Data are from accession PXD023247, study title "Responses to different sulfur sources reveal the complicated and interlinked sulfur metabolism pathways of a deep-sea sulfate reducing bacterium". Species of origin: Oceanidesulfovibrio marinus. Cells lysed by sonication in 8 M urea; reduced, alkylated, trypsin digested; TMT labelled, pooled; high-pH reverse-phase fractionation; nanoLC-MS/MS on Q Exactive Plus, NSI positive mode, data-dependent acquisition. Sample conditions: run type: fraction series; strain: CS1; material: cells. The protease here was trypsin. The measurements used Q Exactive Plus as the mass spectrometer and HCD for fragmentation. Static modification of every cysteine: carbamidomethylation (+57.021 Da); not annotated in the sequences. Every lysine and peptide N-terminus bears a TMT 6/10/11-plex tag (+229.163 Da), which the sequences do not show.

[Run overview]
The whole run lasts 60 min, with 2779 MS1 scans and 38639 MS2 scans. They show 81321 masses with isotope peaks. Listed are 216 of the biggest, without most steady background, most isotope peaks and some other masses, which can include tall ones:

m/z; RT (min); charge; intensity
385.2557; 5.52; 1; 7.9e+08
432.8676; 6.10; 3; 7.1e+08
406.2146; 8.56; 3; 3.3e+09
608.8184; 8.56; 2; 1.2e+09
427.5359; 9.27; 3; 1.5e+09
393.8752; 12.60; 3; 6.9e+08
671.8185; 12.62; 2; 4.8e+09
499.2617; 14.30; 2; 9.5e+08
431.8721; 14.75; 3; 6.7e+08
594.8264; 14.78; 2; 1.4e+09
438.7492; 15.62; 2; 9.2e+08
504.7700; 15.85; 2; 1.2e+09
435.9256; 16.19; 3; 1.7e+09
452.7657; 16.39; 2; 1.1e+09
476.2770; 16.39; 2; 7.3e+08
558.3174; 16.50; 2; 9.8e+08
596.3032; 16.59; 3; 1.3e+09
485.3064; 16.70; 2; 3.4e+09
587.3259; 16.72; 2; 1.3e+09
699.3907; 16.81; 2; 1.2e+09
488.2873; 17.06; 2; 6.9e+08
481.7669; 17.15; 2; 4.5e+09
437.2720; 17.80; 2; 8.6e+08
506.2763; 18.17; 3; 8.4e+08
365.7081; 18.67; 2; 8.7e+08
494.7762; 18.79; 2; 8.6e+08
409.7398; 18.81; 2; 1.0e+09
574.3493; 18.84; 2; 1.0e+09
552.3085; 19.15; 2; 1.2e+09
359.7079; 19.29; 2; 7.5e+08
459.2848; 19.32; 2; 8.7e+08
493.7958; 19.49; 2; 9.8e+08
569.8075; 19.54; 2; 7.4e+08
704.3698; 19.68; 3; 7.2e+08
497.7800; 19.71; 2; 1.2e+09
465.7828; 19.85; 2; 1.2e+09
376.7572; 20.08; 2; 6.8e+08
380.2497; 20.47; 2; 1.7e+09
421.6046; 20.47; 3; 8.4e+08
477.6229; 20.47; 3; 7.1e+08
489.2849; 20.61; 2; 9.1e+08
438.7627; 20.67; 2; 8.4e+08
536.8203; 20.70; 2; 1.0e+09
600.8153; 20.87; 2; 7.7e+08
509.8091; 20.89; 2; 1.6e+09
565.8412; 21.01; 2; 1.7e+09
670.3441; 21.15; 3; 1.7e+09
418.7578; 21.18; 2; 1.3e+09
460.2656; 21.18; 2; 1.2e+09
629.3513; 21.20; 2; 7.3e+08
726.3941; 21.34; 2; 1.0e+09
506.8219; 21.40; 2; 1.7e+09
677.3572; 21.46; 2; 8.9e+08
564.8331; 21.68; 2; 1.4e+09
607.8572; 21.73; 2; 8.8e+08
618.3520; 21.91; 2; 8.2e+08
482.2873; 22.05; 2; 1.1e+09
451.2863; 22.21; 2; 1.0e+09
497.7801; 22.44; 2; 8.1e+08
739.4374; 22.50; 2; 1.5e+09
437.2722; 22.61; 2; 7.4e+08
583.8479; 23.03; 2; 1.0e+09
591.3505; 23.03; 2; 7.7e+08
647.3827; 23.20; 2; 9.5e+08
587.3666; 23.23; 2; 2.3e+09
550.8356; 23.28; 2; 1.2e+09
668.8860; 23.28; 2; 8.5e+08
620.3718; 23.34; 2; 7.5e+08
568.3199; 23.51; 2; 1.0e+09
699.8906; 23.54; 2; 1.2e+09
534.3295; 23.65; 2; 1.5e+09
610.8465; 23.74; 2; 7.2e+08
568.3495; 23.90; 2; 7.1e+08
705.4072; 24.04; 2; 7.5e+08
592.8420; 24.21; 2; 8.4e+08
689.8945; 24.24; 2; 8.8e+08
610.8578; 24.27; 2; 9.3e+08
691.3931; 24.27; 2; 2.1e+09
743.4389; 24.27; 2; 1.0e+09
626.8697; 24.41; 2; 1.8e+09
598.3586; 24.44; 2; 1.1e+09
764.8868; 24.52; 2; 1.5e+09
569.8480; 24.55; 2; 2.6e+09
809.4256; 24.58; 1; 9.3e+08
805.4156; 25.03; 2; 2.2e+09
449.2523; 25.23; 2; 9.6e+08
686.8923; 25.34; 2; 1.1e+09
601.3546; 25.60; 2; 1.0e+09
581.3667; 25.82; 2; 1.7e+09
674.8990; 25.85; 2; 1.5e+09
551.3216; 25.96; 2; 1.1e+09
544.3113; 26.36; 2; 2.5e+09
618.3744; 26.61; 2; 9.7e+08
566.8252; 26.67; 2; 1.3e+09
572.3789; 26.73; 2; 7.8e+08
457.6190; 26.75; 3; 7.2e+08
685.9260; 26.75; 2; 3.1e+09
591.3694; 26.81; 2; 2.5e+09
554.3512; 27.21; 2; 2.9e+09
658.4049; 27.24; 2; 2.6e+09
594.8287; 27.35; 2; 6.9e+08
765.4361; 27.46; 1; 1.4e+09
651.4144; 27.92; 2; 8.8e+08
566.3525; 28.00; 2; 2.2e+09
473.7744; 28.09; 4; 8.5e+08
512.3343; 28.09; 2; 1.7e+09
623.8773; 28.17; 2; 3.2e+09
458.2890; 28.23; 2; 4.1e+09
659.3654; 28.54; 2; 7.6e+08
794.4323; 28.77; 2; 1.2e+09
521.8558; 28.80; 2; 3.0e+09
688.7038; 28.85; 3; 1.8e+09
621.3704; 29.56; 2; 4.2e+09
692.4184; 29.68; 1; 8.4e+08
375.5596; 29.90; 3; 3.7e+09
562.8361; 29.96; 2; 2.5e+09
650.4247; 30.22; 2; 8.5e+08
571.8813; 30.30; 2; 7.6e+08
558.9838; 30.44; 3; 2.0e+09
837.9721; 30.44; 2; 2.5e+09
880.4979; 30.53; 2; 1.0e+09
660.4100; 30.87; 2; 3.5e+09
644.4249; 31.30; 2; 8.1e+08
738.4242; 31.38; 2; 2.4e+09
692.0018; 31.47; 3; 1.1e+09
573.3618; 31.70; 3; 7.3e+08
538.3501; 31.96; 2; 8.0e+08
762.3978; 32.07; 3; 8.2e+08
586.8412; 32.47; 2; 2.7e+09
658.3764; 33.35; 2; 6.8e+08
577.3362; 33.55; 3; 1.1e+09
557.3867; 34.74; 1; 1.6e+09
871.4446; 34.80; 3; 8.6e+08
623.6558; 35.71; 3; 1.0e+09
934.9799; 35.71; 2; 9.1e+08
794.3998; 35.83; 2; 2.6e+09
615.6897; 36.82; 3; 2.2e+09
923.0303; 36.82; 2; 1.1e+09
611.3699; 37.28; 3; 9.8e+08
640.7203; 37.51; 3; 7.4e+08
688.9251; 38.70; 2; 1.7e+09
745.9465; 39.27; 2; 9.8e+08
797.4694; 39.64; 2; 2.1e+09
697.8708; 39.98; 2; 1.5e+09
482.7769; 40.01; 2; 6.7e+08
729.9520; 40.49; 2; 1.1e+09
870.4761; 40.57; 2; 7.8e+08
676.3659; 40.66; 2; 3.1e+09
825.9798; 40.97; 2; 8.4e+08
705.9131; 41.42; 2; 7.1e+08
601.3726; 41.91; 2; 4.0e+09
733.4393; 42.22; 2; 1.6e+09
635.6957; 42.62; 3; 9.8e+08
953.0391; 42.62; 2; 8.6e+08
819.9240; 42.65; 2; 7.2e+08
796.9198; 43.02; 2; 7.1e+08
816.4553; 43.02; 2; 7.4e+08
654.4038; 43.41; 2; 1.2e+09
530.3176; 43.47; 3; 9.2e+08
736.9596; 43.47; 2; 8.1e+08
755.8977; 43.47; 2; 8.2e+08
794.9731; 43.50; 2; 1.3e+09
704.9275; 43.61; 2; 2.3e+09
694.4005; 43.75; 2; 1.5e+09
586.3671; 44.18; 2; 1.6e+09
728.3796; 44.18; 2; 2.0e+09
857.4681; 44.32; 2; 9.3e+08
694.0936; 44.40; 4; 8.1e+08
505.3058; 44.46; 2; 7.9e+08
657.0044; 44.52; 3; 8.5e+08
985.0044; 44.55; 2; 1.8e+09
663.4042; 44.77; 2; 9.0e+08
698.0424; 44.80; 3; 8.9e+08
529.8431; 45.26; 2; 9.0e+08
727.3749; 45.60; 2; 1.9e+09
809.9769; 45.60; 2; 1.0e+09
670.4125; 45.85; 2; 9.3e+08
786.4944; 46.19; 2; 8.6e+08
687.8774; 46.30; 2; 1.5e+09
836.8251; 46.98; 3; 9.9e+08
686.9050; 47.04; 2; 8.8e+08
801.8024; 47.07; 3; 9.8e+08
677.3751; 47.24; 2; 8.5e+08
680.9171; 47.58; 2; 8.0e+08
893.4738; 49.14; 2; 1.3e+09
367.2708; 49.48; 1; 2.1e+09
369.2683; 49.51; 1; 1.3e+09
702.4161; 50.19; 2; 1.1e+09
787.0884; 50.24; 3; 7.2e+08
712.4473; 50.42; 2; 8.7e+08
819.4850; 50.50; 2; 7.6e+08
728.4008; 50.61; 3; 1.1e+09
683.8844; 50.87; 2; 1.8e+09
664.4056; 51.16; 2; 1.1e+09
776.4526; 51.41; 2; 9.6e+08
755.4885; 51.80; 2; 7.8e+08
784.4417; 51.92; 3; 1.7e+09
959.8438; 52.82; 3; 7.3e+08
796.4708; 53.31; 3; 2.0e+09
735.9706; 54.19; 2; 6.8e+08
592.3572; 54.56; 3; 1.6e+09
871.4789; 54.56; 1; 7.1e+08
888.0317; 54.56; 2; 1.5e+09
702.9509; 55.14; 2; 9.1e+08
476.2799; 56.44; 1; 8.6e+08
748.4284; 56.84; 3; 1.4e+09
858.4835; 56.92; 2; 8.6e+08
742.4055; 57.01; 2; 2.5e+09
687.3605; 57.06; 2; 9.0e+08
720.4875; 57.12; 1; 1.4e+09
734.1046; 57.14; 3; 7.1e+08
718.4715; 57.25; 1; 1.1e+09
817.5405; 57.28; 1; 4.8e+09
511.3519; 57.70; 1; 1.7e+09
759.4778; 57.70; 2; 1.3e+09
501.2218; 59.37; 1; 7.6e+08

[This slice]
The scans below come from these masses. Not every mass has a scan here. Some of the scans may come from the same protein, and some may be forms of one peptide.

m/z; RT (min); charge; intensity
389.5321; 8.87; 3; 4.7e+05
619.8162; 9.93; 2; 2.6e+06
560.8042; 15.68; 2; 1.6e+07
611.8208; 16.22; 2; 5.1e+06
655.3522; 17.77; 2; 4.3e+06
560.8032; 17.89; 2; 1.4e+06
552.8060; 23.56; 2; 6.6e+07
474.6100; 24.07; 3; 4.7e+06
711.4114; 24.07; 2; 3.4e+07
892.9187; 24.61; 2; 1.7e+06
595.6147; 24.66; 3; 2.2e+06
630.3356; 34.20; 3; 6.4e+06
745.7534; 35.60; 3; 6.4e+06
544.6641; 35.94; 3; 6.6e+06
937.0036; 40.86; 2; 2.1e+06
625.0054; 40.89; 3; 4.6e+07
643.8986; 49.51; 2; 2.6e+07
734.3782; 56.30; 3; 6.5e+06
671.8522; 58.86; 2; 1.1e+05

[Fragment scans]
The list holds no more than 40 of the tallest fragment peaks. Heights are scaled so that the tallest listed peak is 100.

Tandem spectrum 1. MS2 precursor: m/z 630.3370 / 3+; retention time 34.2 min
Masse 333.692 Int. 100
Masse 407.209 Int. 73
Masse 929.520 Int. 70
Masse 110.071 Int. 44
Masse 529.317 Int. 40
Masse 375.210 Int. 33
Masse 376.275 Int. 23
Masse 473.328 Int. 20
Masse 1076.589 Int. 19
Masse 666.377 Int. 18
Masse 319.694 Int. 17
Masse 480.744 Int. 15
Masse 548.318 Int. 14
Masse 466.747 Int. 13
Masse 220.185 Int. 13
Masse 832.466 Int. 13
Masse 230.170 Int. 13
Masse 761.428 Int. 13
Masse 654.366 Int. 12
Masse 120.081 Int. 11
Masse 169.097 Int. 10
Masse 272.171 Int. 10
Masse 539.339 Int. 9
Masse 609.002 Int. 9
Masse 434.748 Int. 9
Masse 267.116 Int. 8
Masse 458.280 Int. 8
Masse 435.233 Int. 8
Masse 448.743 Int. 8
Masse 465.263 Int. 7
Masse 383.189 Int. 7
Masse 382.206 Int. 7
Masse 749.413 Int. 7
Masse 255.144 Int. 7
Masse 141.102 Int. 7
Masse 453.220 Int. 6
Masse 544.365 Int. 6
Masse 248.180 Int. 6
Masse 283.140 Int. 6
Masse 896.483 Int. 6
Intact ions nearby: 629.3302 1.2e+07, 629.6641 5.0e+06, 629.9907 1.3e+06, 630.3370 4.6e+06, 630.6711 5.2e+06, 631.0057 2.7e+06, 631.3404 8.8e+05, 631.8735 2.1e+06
Peak assignments:
y2 +PR 272.17
y3 +Y 435.23
y4 +I 548.32
y6 +NV 761.43
y7 +A 832.47
y8 +P 929.52
y8(2+) 465.26
y9 +F 1076.59
b2 +EV 458.28
b3 +A 529.32
b4 +H 666.38
b4(2+) 333.69
b5(2+) +M[+15.9949] 407.21
b6(2+) +F 480.74
y2-NH3 255.14
b5-CH4SO 749.41
b6-CH4SO 896.48
precursor-CH4SO(3+) 609.00
int PA-CO 141.10
int PA 169.10
int PAN 283.14
int PANV 382.21
Imm-H 110.07
Imm-F 120.08
whole tag 230.17
Best match: EVAHM[+15.9949]FPANVIYPR
How sure: very strong
Lower-ranked matches: none
Protein: BRCT domain-containing protein (E8L03_08605, A0ABX6NEF4)

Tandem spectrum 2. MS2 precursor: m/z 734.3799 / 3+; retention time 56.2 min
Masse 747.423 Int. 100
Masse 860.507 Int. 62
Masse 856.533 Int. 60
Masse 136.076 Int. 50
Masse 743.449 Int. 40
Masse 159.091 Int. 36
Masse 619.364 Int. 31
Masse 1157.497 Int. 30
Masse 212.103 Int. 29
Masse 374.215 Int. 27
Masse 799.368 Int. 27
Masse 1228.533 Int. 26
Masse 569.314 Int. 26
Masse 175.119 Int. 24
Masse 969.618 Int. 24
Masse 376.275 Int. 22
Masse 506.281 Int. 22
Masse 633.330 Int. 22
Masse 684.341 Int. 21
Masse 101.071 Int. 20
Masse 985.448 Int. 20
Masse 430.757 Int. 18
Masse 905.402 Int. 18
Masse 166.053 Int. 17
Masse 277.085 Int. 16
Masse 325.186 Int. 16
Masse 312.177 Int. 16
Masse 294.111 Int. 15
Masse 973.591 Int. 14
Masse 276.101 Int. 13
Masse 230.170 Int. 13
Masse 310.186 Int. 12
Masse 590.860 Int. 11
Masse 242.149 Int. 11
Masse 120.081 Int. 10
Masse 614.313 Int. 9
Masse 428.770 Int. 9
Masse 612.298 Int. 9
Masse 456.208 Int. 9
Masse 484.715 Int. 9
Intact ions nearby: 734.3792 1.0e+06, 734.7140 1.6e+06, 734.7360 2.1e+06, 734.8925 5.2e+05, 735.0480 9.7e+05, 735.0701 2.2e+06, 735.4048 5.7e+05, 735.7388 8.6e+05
Peak assignments:
y1 +R 175.12
y2 +H 312.18
y5 +SAV 569.31
y6 +D 684.34
y7 +D 799.37
y8 +W 985.45
y10 +GD 1157.50
y11 +A 1228.53
b2 +EF 506.28
b3 +L 619.36
b4 +Q 747.42
b5 +L 860.51
b6 +L 973.59
y8-NH3(2+) 484.72
int LQ 242.15
Imm-Q 101.07
Imm-F 120.08
Imm-W 159.09
whole tag 230.17
Best match: EFLQLLAGDWDDSAVHR
How sure: very strong
Lower-ranked matches: none
Protein: MBL fold metallo-hydrolase (E8L03_03655, A0ABX6NCK7)

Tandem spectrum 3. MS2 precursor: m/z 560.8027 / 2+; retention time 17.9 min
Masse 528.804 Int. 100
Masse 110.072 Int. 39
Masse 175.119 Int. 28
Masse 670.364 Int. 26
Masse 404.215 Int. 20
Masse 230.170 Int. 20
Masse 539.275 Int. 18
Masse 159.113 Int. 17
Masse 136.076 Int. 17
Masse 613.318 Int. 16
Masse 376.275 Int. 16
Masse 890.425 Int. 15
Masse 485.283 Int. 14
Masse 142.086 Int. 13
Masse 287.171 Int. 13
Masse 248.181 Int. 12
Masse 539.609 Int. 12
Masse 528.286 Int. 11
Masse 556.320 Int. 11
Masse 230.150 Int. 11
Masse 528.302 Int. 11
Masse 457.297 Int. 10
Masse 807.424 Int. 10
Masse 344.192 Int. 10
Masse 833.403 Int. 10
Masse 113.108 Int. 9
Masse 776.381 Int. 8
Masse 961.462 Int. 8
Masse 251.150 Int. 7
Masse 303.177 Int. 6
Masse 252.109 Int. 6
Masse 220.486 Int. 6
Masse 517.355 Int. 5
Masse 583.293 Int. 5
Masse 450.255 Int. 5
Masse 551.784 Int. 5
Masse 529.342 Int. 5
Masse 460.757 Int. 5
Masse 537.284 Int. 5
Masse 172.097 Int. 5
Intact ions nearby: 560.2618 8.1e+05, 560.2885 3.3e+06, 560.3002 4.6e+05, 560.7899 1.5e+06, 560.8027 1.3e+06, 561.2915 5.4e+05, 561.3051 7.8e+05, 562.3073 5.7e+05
Peak assignments:
y1 +R 175.12
precursor-CH4SO(2+) 528.80
whole tag 230.17
Best match: ELNVNM[+15.9949]R
How sure: weak
Lower-ranked matches: none
Protein: Anti-sigma factor antagonist (E8L03_17965, A0ABX6NM39), if the peptide is right

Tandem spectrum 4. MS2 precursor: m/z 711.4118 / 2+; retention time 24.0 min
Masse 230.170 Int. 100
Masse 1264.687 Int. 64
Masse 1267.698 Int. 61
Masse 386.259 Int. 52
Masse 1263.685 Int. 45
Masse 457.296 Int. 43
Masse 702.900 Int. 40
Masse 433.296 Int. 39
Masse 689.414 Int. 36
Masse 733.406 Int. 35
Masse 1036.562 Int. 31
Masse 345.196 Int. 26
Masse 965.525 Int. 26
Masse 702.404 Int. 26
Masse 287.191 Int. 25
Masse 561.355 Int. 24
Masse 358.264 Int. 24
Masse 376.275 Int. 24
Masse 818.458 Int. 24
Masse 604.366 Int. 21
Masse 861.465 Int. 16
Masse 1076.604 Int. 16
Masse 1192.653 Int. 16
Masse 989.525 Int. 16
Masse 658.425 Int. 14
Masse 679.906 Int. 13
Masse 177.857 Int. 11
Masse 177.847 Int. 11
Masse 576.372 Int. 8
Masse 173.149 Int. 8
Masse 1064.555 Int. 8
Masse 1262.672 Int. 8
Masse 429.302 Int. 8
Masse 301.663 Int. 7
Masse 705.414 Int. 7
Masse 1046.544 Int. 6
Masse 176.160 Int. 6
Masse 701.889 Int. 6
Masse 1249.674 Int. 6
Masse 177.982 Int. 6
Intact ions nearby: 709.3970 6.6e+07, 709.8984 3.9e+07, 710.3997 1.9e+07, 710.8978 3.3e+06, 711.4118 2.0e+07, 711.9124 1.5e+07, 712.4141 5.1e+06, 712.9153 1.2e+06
Peak assignments:
y1 +K 376.28
y2 +G 433.30
y3 +Q 561.36
y4 +Q 689.41
y5 +E 818.46
y6 +F 965.53
y7 +A 1036.56
b1 +G 287.19
b2 +V 386.26
b3 +A 457.30
b4 +F 604.37
b5 +E 733.41
b6 +Q 861.47
b7 +Q 989.53
b8 +G 1046.54
a2 358.26
a3 429.30
a4 576.37
a5 705.41
precursor-H2O(2+) 702.40
precursor-NH3(2+) 702.90
whole tag 230.17
Best match: GVAFEQQGK
How sure: very strong
Lower-ranked matches: none
Protein: MBL fold metallo-hydrolase (E8L03_03655, A0ABX6NCK7)

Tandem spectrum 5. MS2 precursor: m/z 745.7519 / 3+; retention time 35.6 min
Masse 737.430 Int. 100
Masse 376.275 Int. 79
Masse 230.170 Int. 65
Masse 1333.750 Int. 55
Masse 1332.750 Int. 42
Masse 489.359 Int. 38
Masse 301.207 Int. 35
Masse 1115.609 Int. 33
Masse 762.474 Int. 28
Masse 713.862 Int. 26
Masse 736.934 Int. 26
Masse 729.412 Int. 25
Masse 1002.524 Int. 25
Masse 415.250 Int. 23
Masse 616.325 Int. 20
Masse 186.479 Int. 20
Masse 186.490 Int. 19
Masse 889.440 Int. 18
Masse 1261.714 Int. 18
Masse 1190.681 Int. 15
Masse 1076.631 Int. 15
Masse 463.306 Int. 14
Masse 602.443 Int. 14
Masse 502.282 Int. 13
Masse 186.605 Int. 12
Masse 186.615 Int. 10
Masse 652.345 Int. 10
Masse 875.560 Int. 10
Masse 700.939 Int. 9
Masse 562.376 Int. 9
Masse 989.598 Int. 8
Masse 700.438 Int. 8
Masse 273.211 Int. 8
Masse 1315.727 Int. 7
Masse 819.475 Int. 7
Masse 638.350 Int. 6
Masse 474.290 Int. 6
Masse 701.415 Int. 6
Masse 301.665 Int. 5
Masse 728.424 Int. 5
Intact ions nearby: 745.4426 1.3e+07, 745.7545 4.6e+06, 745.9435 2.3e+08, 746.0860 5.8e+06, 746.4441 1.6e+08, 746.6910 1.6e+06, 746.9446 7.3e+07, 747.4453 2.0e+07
Peak assignments:
y1 +K 376.28
y2 +S 463.31
y3 +V 562.38
y5 +EQ 819.48
b10(2+) 652.35
whole tag 230.17
Best match: RFGESTEPGILEQVSK
How sure: moderate
Lower-ranked matches: none
Protein: MBL fold metallo-hydrolase (E8L03_03655, A0ABX6NCK7), if the peptide is right
Probably co-isolated: ANSNLCILK/2 at m/z 745.94, with b2 415.25, y2 489.36, b3 502.28, y3 602.44, b4 616.33, b5 729.41, y4 762.47, y5 875.56, b6 889.44, y6 989.60, b7 1002.52, y7 1076.63, b8 1115.61, y8 1190.68

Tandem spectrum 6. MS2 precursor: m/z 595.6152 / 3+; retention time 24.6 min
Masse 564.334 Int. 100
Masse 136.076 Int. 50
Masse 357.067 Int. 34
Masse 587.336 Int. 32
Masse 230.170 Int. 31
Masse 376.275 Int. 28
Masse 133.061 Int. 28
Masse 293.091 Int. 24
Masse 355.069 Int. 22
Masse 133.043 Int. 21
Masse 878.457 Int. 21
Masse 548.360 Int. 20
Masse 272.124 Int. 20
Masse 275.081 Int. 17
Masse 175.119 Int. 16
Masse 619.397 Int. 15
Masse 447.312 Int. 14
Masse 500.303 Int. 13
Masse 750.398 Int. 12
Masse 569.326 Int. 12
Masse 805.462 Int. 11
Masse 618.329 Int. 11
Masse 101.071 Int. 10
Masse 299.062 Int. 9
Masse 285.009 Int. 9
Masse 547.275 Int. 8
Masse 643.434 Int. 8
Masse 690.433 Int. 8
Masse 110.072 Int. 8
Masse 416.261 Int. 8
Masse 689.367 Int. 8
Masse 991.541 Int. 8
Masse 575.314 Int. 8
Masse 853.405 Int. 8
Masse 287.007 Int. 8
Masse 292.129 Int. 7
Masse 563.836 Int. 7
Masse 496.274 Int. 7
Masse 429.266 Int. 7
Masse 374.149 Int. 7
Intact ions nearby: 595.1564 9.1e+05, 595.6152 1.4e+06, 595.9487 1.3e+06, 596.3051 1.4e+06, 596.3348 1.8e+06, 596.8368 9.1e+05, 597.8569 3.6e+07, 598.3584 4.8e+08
Peak assignments:
y1 +N 133.06
y2 +C 293.09
b2 +AQ 429.27
b3 +A 500.30
b4 +S 587.34
b5 +Y 750.40
b6 +Q 878.46
b7 +L 991.54
y2-H2O 275.08
b4-H2O 569.33
int CNV 374.15
Imm-Q 101.07
Imm-C(cam) 133.04
Imm-Y 136.08
whole tag 230.17
Best match: AQASYQLCNVQCN
How sure: very strong
Lower-ranked matches: none
Protein: Uncharacterized protein (DQK91_08600, A0A6P1ZHH8)

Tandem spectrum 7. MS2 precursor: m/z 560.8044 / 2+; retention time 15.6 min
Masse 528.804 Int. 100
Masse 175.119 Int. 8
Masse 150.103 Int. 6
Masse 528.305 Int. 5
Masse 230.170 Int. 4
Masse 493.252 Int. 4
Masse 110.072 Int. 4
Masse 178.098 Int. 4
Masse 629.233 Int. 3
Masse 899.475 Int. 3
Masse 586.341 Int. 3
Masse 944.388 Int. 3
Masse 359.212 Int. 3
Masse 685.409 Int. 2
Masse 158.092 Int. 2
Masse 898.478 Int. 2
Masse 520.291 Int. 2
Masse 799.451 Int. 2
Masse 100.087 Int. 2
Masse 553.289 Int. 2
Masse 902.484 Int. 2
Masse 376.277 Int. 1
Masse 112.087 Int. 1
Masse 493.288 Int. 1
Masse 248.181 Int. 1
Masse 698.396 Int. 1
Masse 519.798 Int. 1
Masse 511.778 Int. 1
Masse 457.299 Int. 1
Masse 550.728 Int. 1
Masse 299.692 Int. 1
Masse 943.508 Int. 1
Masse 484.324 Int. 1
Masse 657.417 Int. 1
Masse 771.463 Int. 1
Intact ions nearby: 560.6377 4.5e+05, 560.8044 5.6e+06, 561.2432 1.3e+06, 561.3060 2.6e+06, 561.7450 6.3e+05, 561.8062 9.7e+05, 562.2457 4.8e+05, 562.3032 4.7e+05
Peak assignments:
y1 +R 175.12
b1 +E 359.21
b3 +LN 586.34
b4 +V 685.41
b5 +N 799.45
y1-NH3 158.09
y6-CH4SO 698.40
a4 657.42
precursor-CH4SO(2+) 528.80
Imm-R-NH3 112.09
whole tag 230.17
Best match: ELNVNM[+15.9949]R
How sure: strong
Lower-ranked matches: none
Protein: Anti-sigma factor antagonist (E8L03_17965, A0ABX6NM39)

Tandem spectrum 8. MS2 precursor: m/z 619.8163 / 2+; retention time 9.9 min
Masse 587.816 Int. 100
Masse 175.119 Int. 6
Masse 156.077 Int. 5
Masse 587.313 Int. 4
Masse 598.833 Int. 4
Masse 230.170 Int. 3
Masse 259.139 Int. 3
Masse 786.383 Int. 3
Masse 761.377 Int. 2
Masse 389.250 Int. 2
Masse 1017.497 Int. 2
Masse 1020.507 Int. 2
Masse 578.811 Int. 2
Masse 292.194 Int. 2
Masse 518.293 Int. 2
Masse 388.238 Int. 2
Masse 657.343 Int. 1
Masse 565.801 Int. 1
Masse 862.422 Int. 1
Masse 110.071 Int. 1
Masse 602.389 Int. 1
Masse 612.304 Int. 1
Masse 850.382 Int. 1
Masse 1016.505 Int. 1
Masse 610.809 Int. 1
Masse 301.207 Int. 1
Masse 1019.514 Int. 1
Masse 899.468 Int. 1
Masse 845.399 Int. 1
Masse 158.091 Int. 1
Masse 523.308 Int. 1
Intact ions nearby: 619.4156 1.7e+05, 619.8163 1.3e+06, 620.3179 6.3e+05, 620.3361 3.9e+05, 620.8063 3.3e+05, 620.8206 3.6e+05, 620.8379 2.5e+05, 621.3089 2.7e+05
Peak assignments:
y1 +R 175.12
y3 +IT 389.25
y4 +E 518.29
y6 +NE 761.38
y7 +T 862.42
b5 850.38
y1-NH3 158.09
y2-NH3 259.14
y7-NH3 845.40
b4-CH4SO 657.34
b5-CH4SO 786.38
b6-CH4SO 899.47
precursor-CH4SO(2+) 587.82
precursor-H2O(2+) 610.81
whole tag 230.17
Best match: M[+15.9949]TNEEITR
How sure: strong
Lower-ranked matches: none
Protein: MBL fold metallo-hydrolase (E8L03_03655, A0ABX6NCK7)

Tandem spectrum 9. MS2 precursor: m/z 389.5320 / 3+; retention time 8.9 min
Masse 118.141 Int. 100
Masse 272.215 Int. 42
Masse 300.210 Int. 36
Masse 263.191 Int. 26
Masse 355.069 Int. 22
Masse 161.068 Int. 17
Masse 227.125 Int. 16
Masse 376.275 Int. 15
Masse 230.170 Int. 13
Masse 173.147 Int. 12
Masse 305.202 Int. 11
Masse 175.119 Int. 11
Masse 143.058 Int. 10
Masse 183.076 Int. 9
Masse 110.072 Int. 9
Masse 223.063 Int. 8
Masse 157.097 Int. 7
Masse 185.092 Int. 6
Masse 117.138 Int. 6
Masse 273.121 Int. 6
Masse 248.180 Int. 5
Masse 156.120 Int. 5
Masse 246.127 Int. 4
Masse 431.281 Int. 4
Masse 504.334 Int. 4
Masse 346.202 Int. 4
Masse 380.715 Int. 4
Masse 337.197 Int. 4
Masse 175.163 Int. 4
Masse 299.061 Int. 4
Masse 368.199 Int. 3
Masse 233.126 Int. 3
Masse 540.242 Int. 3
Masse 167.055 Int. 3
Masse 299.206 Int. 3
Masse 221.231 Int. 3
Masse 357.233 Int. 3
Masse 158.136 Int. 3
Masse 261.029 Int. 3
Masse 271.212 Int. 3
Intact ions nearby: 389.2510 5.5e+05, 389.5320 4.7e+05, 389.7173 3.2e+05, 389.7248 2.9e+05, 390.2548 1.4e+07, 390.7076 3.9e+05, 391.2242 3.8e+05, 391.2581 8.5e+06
Peak assignments: nothing assigned
Best match: no confident match

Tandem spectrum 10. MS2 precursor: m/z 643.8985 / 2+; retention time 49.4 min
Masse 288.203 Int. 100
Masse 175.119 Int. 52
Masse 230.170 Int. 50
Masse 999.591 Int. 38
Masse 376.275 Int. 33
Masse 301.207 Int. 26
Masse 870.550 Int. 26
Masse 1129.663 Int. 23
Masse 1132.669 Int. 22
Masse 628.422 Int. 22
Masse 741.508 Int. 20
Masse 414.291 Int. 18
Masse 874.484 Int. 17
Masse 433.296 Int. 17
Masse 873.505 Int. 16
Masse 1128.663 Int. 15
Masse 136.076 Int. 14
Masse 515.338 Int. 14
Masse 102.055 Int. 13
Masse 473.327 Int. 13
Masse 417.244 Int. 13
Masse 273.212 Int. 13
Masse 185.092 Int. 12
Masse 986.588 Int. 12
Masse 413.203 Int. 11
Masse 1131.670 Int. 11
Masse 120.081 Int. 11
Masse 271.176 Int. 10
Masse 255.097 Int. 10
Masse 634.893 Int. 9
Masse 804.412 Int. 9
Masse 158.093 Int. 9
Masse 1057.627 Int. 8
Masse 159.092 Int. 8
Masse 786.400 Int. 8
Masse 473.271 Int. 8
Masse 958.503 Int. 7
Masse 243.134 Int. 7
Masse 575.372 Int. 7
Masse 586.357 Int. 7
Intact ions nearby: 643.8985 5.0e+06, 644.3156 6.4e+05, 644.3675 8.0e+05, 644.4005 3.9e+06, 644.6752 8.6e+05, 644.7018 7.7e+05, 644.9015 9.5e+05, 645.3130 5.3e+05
Peak assignments:
y1 +R 175.12
y2 +I 288.20
y3 +E 417.24
y7 873.51
y8 +I 986.59
b1 +A 301.21
b2 +I 414.29
b3 +T 515.34
b4 +L 628.42
b5 +L 741.51
b6 +E 870.55
b7 +E 999.59
y1-NH3 158.09
y2-NH3 271.18
a1 273.21
precursor-H2O(2+) 634.89
int LE 243.13
Imm-E 102.06
whole tag 230.17
Best match: AITLLEEIR
How sure: very strong
Lower-ranked matches: none
Protein: MBL fold metallo-hydrolase (E8L03_03655, A0ABX6NCK7)

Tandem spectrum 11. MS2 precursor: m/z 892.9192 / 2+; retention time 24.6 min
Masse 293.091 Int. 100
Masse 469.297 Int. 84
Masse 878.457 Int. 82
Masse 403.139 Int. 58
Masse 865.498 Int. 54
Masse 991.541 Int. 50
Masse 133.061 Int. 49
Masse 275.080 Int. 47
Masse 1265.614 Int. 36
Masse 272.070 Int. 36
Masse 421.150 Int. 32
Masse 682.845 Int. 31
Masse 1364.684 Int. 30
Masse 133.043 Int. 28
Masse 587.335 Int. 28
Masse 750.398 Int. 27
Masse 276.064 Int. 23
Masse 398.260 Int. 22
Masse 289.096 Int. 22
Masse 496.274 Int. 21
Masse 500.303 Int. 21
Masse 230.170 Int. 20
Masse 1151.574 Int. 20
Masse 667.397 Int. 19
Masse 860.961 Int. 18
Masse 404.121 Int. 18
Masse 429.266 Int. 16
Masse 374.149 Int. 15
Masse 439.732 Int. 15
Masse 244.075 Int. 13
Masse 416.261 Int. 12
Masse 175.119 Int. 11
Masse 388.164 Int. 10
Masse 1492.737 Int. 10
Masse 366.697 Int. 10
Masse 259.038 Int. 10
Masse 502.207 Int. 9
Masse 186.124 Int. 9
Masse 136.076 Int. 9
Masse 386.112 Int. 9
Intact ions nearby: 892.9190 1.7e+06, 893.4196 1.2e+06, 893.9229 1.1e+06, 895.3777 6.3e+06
Same neutral mass as scan 6, in a different charge state and at about the same time. Recurring here: that scan's b2, b3, b4, b5, b6, b7, y1 and y2.
Peak assignments:
y1 +N 133.06
y2 +C 293.09
y3 +Q 421.15
b2 +AQ 429.27
b3 +A 500.30
b4 +S 587.34
b5 +Y 750.40
b6 +Q 878.46
b7 +L 991.54
b8 +C 1151.57
b9 +N 1265.61
b10 +V 1364.68
b11 +Q 1492.74
y2-H2O 275.08
y2-NH3 276.06
y3-H2O 403.14
y3-NH3 404.12
y4-H2O 502.21
int QC 289.10
int CNV 374.15
int LCN 388.16
Imm-C(cam) 133.04
Imm-Y 136.08
whole tag 230.17
Best match: AQASYQLCNVQCN
How sure: very strong
Lower-ranked matches: none
Protein: Uncharacterized protein (DQK91_08600, A0A6P1ZHH8)

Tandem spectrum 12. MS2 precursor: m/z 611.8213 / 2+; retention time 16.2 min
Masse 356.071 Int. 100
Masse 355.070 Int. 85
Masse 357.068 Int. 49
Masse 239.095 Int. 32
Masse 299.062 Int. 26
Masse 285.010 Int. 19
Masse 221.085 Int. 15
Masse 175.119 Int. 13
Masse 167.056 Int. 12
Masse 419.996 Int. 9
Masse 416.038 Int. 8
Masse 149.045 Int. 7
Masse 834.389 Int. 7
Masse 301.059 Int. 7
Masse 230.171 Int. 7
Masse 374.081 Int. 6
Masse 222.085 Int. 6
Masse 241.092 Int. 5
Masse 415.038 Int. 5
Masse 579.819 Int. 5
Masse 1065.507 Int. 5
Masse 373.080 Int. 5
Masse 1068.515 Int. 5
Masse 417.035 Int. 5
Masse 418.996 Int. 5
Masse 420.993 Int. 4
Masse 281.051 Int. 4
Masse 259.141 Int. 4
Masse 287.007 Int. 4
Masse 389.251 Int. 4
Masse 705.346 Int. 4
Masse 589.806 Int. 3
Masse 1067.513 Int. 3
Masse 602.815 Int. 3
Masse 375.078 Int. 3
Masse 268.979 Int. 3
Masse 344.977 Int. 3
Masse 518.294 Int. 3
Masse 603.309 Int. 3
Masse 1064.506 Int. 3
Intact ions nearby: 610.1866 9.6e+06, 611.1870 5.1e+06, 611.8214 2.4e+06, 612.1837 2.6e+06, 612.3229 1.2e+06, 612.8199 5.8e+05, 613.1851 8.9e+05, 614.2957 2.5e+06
Relative to scan 8, this peptide measures about 15.99 Da lighter. Shared peaks include that scan's y1, y3 and y4. Moved by the same mass: that scan's b5 to 834.39.
Peak assignments:
y1 +R 175.12
y3 +IT 389.25
y4 +E 518.29
b4 705.35
b5 +E 834.39
y2-NH3 259.14
precursor-H2O(2+) 602.82
precursor-NH3(2+) 603.31
whole tag 230.17
Best match: MTNEEITR
How sure: strong
Lower-ranked matches: none
Protein: MBL fold metallo-hydrolase (E8L03_03655, A0ABX6NCK7)

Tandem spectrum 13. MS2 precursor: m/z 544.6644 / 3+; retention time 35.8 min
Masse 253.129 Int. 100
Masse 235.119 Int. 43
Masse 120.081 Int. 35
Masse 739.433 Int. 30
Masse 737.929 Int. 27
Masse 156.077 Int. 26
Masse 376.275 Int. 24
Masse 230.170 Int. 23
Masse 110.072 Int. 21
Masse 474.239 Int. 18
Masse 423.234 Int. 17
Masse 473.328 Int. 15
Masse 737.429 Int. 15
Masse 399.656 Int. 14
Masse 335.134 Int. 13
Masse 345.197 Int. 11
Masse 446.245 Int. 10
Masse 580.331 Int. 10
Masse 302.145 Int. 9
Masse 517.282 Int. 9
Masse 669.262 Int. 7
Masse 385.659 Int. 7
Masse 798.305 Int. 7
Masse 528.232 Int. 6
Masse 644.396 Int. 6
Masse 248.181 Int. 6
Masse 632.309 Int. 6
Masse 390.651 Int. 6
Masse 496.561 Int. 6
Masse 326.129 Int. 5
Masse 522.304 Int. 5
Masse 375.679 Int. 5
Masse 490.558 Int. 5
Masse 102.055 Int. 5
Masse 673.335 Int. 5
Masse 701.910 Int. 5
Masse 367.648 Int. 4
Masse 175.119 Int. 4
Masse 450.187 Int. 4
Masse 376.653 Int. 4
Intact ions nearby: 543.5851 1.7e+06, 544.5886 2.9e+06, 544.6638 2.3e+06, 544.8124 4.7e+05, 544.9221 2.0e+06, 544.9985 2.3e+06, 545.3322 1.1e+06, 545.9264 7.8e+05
Peak assignments:
y1 +K 376.28
y2 +P 473.33
y6(2+) 644.40
b1 +D 345.20
b5(2+) 580.33
Imm-F 120.08
whole tag 230.17
Best match: DFFYKPK
How sure: strong
Lower-ranked matches: none
Protein: MBL fold metallo-hydrolase (E8L03_03655, A0ABX6NCK7)

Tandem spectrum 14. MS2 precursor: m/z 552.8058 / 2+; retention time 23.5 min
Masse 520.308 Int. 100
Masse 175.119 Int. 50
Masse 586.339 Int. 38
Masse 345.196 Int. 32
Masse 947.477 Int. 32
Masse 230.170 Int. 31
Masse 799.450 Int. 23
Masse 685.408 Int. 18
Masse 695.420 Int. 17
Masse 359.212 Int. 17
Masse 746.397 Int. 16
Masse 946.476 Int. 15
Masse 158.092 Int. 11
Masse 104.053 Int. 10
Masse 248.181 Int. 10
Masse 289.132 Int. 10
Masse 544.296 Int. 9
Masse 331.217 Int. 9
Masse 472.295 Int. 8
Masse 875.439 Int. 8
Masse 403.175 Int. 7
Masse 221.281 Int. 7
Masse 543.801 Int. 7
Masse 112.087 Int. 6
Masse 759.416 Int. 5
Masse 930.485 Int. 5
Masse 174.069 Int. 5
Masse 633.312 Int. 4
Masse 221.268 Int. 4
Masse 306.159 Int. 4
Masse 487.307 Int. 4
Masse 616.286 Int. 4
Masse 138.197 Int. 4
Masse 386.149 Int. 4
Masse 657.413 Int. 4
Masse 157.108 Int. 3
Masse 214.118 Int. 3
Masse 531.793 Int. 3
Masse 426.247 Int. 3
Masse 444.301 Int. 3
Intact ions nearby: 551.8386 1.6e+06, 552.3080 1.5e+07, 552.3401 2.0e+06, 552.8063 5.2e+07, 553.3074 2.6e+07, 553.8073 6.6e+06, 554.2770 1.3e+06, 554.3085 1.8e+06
Against scan 7, the neutral mass is about 16.00 Da lighter. Shared peaks include that scan's b1, b3, b4, b5 and y1.
Peak assignments:
y1 +R 175.12
y2 +M 306.16
y5 +NVN 633.31
y6 +L 746.40
b1 +E 359.21
b2 +L 472.30
b3 +N 586.34
b4 +V 685.41
b5 +N 799.45
b6 +M 930.49
y1-H2O 157.11
y1-NH3 158.09
y2-NH3 289.13
y3-NH3 403.18
y5-NH3 616.29
a1 331.22
a2 444.30
a4 657.41
precursor-H2O(2+) 543.80
precursor-NH3(2+) 544.30
int NV 214.12
Imm-M 104.05
Imm-R-NH3 112.09
whole tag 230.17
Best match: ELNVNMR
How sure: very strong
Lower-ranked matches: none
Protein: Anti-sigma factor antagonist (E8L03_17965, A0ABX6NM39)

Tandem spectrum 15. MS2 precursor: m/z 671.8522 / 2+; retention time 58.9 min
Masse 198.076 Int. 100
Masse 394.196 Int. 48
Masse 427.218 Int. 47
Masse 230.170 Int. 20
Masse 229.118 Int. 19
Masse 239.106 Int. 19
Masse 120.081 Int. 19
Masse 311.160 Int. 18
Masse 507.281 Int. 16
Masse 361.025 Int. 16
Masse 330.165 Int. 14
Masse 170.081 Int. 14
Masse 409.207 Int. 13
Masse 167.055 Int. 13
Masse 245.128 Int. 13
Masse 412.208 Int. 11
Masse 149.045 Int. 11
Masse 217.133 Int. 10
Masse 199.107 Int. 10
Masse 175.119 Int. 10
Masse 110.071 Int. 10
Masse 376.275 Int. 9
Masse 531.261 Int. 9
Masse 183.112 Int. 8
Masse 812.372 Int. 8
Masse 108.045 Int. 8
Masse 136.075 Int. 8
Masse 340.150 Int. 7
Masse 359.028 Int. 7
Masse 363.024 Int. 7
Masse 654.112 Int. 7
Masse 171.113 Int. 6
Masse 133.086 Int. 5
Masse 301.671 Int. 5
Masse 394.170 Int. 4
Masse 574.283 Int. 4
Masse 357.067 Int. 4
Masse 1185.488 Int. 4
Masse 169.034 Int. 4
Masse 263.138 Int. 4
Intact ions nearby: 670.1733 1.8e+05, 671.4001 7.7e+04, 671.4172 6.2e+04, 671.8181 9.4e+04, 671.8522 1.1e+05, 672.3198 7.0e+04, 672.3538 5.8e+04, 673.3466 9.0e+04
Peak assignments: nothing assigned
Best match: unidentified

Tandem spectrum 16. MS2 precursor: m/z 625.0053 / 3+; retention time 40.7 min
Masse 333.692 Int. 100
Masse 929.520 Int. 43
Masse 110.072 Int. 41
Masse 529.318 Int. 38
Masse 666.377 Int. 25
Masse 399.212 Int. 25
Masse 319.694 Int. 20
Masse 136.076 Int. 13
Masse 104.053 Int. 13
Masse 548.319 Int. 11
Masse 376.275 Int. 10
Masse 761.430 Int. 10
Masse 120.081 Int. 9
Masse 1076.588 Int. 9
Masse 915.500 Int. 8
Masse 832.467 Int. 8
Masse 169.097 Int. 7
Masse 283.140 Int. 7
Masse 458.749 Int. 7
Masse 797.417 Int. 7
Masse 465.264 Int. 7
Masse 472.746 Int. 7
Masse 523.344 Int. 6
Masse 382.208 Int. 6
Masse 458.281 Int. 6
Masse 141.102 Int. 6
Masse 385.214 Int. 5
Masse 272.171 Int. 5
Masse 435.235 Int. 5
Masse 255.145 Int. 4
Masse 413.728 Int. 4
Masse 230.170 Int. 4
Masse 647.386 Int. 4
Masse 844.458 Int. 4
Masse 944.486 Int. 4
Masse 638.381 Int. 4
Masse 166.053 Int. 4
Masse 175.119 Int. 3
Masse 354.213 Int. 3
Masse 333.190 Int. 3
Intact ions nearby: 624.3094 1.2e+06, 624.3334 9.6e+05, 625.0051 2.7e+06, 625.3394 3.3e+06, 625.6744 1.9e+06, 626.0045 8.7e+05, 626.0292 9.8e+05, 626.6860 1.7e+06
Relative to scan 1, this peptide measures about 16.00 Da lighter. The peaks in common include scan 1's y2, y3, y4, y6, y7, y8, y8(2+) and y9. Shifted by that mass, divided by the ion's charge: scan 1's b5(2+) to 399.21, b6(2+) to 472.75.
Peak assignments:
y1 +R 175.12
y2 +P 272.17
y3 +Y 435.24
y4 +I 548.32
y5 +V 647.39
y6 +N 761.43
y7 +A 832.47
y8 +P 929.52
y8(2+) 465.26
y9 +F 1076.59
b2 +EV 458.28
b3 +A 529.32
b4 +H 666.38
b4(2+) 333.69
b5 +M 797.42
b5(2+) 399.21
b6 +F 944.49
b6(2+) 472.75
y2-NH3 255.15
a4 638.38
int PA-CO 141.10
int PA 169.10
int PAN 283.14
int PANV 382.21
Imm-M 104.05
Imm-H 110.07
Imm-F 120.08
Imm-Y 136.08
whole tag 230.17
Best match: EVAHMFPANVIYPR
How sure: very strong
Lower-ranked matches: none
Protein: BRCT domain-containing protein (E8L03_08605, A0ABX6NEF4)

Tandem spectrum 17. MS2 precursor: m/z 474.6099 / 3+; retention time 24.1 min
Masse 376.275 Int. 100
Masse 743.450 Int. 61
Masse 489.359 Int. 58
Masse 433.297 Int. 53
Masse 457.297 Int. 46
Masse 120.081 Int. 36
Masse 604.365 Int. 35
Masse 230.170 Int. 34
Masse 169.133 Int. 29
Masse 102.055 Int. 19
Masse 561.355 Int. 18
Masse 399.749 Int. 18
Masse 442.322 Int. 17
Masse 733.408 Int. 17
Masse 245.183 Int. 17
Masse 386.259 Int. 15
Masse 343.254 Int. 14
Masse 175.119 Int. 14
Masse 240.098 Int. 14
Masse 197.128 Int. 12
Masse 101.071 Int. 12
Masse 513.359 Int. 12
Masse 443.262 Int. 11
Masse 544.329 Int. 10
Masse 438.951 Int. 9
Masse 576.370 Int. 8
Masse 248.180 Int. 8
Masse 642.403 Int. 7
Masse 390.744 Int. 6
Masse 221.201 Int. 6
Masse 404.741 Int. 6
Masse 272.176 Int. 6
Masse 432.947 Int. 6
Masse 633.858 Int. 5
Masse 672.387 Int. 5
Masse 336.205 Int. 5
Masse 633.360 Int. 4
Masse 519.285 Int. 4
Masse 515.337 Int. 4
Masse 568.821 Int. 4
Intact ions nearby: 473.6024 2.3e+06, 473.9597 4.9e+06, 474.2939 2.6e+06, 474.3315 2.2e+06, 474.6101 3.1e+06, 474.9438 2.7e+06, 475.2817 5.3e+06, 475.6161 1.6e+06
The same neutral mass as scan 4, at another charge and at about the same time. Shared peaks include that scan's b2, b3, b4, b5, y1, y2 and y3.
Peak assignments:
y1 +K 376.28
y2 +G 433.30
y3 +Q 561.36
b2 +GV 386.26
b3 +A 457.30
b4 +F 604.37
b5 +E 733.41
y3-NH3 544.33
y4-NH3 672.39
a4 576.37
Imm-Q 101.07
Imm-E 102.06
Imm-F 120.08
whole tag 230.17
Best match: GVAFEQQGK
How sure: very strong
Lower-ranked matches: none
Protein: MBL fold metallo-hydrolase (E8L03_03655, A0ABX6NCK7)

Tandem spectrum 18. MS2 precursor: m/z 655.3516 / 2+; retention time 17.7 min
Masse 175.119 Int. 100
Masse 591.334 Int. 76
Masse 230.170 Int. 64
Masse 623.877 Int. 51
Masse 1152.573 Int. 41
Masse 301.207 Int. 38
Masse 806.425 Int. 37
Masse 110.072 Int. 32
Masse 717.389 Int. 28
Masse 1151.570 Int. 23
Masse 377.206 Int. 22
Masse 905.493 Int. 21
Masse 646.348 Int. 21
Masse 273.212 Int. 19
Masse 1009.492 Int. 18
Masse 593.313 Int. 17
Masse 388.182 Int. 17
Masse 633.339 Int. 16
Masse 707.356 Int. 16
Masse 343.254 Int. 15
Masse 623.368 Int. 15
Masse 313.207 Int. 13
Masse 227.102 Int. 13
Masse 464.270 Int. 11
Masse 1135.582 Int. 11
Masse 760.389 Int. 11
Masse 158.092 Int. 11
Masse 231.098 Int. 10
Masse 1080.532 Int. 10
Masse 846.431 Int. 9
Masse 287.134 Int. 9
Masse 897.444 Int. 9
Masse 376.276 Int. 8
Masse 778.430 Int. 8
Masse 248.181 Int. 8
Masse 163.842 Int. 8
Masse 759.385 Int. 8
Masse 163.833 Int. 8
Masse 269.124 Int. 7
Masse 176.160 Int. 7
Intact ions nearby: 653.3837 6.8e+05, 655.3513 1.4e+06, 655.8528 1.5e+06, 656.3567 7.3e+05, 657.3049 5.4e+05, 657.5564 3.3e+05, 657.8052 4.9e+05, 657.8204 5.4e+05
Peak assignments:
y1 +R 175.12
y7 717.39
y8 +E 846.43
y9 +Y 1009.49
b1 +A 301.21
b2 +Y 464.27
b3 +E 593.31
b5 +GG 707.36
b6 +V 806.43
b7 +V 905.49
b9 +TE 1135.58
y1-NH3 158.09
y2-NH3 287.13
y3-NH3 388.18
a1 273.21
a6 778.43
precursor-H2O(2+) 646.35
int TE 231.10
whole tag 230.17
Best match: AYEGGVVTER
How sure: very strong
Lower-ranked matches: none
Protein: Efflux RND transporter periplasmic adaptor subunit (E8L03_12230, A0ABX6NJ37)

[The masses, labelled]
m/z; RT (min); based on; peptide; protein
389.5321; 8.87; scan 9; no label; -
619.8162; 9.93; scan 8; M[+15.9949]TNEEITR; MBL fold metallo-hydrolase (A0ABX6NCK7)
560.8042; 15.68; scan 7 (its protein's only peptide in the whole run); ELNVNM[+15.9949]R; Anti-sigma factor antagonist (A0ABX6NM39) (rests on one peptide)
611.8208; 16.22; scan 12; MTNEEITR; MBL fold metallo-hydrolase (A0ABX6NCK7)
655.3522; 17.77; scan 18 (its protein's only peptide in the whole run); AYEGGVVTER; Efflux RND transporter periplasmic adaptor subunit (A0ABX6NJ37) (rests on one peptide)
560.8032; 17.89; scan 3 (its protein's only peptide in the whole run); ELNVNM[+15.9949]R (uncertain); Anti-sigma factor antagonist (A0ABX6NM39), if the peptide is right (rests on one peptide)
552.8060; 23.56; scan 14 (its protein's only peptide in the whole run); ELNVNMR; Anti-sigma factor antagonist (A0ABX6NM39) (rests on one peptide)
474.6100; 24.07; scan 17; GVAFEQQGK; MBL fold metallo-hydrolase (A0ABX6NCK7)
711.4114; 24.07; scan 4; GVAFEQQGK; MBL fold metallo-hydrolase (A0ABX6NCK7)
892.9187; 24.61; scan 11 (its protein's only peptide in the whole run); AQASYQLCNVQCN; Uncharacterized protein (A0A6P1ZHH8) (rests on one peptide)
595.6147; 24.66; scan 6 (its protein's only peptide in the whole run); AQASYQLCNVQCN; Uncharacterized protein (A0A6P1ZHH8) (rests on one peptide)
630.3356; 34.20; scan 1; EVAHM[+15.9949]FPANVIYPR; BRCT domain-containing protein (A0ABX6NEF4)
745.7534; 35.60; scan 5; RFGESTEPGILEQVSK (uncertain); MBL fold metallo-hydrolase (A0ABX6NCK7), if the peptide is right
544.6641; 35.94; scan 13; DFFYKPK; MBL fold metallo-hydrolase (A0ABX6NCK7)
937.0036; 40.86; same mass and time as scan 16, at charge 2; EVAHMFPANVIYPR; BRCT domain-containing protein (A0ABX6NEF4)
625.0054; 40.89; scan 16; EVAHMFPANVIYPR; BRCT domain-containing protein (A0ABX6NEF4)
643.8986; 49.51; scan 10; AITLLEEIR; MBL fold metallo-hydrolase (A0ABX6NCK7)
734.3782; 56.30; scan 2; EFLQLLAGDWDDSAVHR; MBL fold metallo-hydrolase (A0ABX6NCK7)
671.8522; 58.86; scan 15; no label; -

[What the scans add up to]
- Scans 2, 4, 8, 10, 12, 13 and 17: 5 peptides of MBL fold metallo-hydrolase (E8L03_03655, A0ABX6NCK7). These scans cover residues 1-25, 58-66, 380-388 and 904-910 of its 972 residues. Scan 5 may belong here too.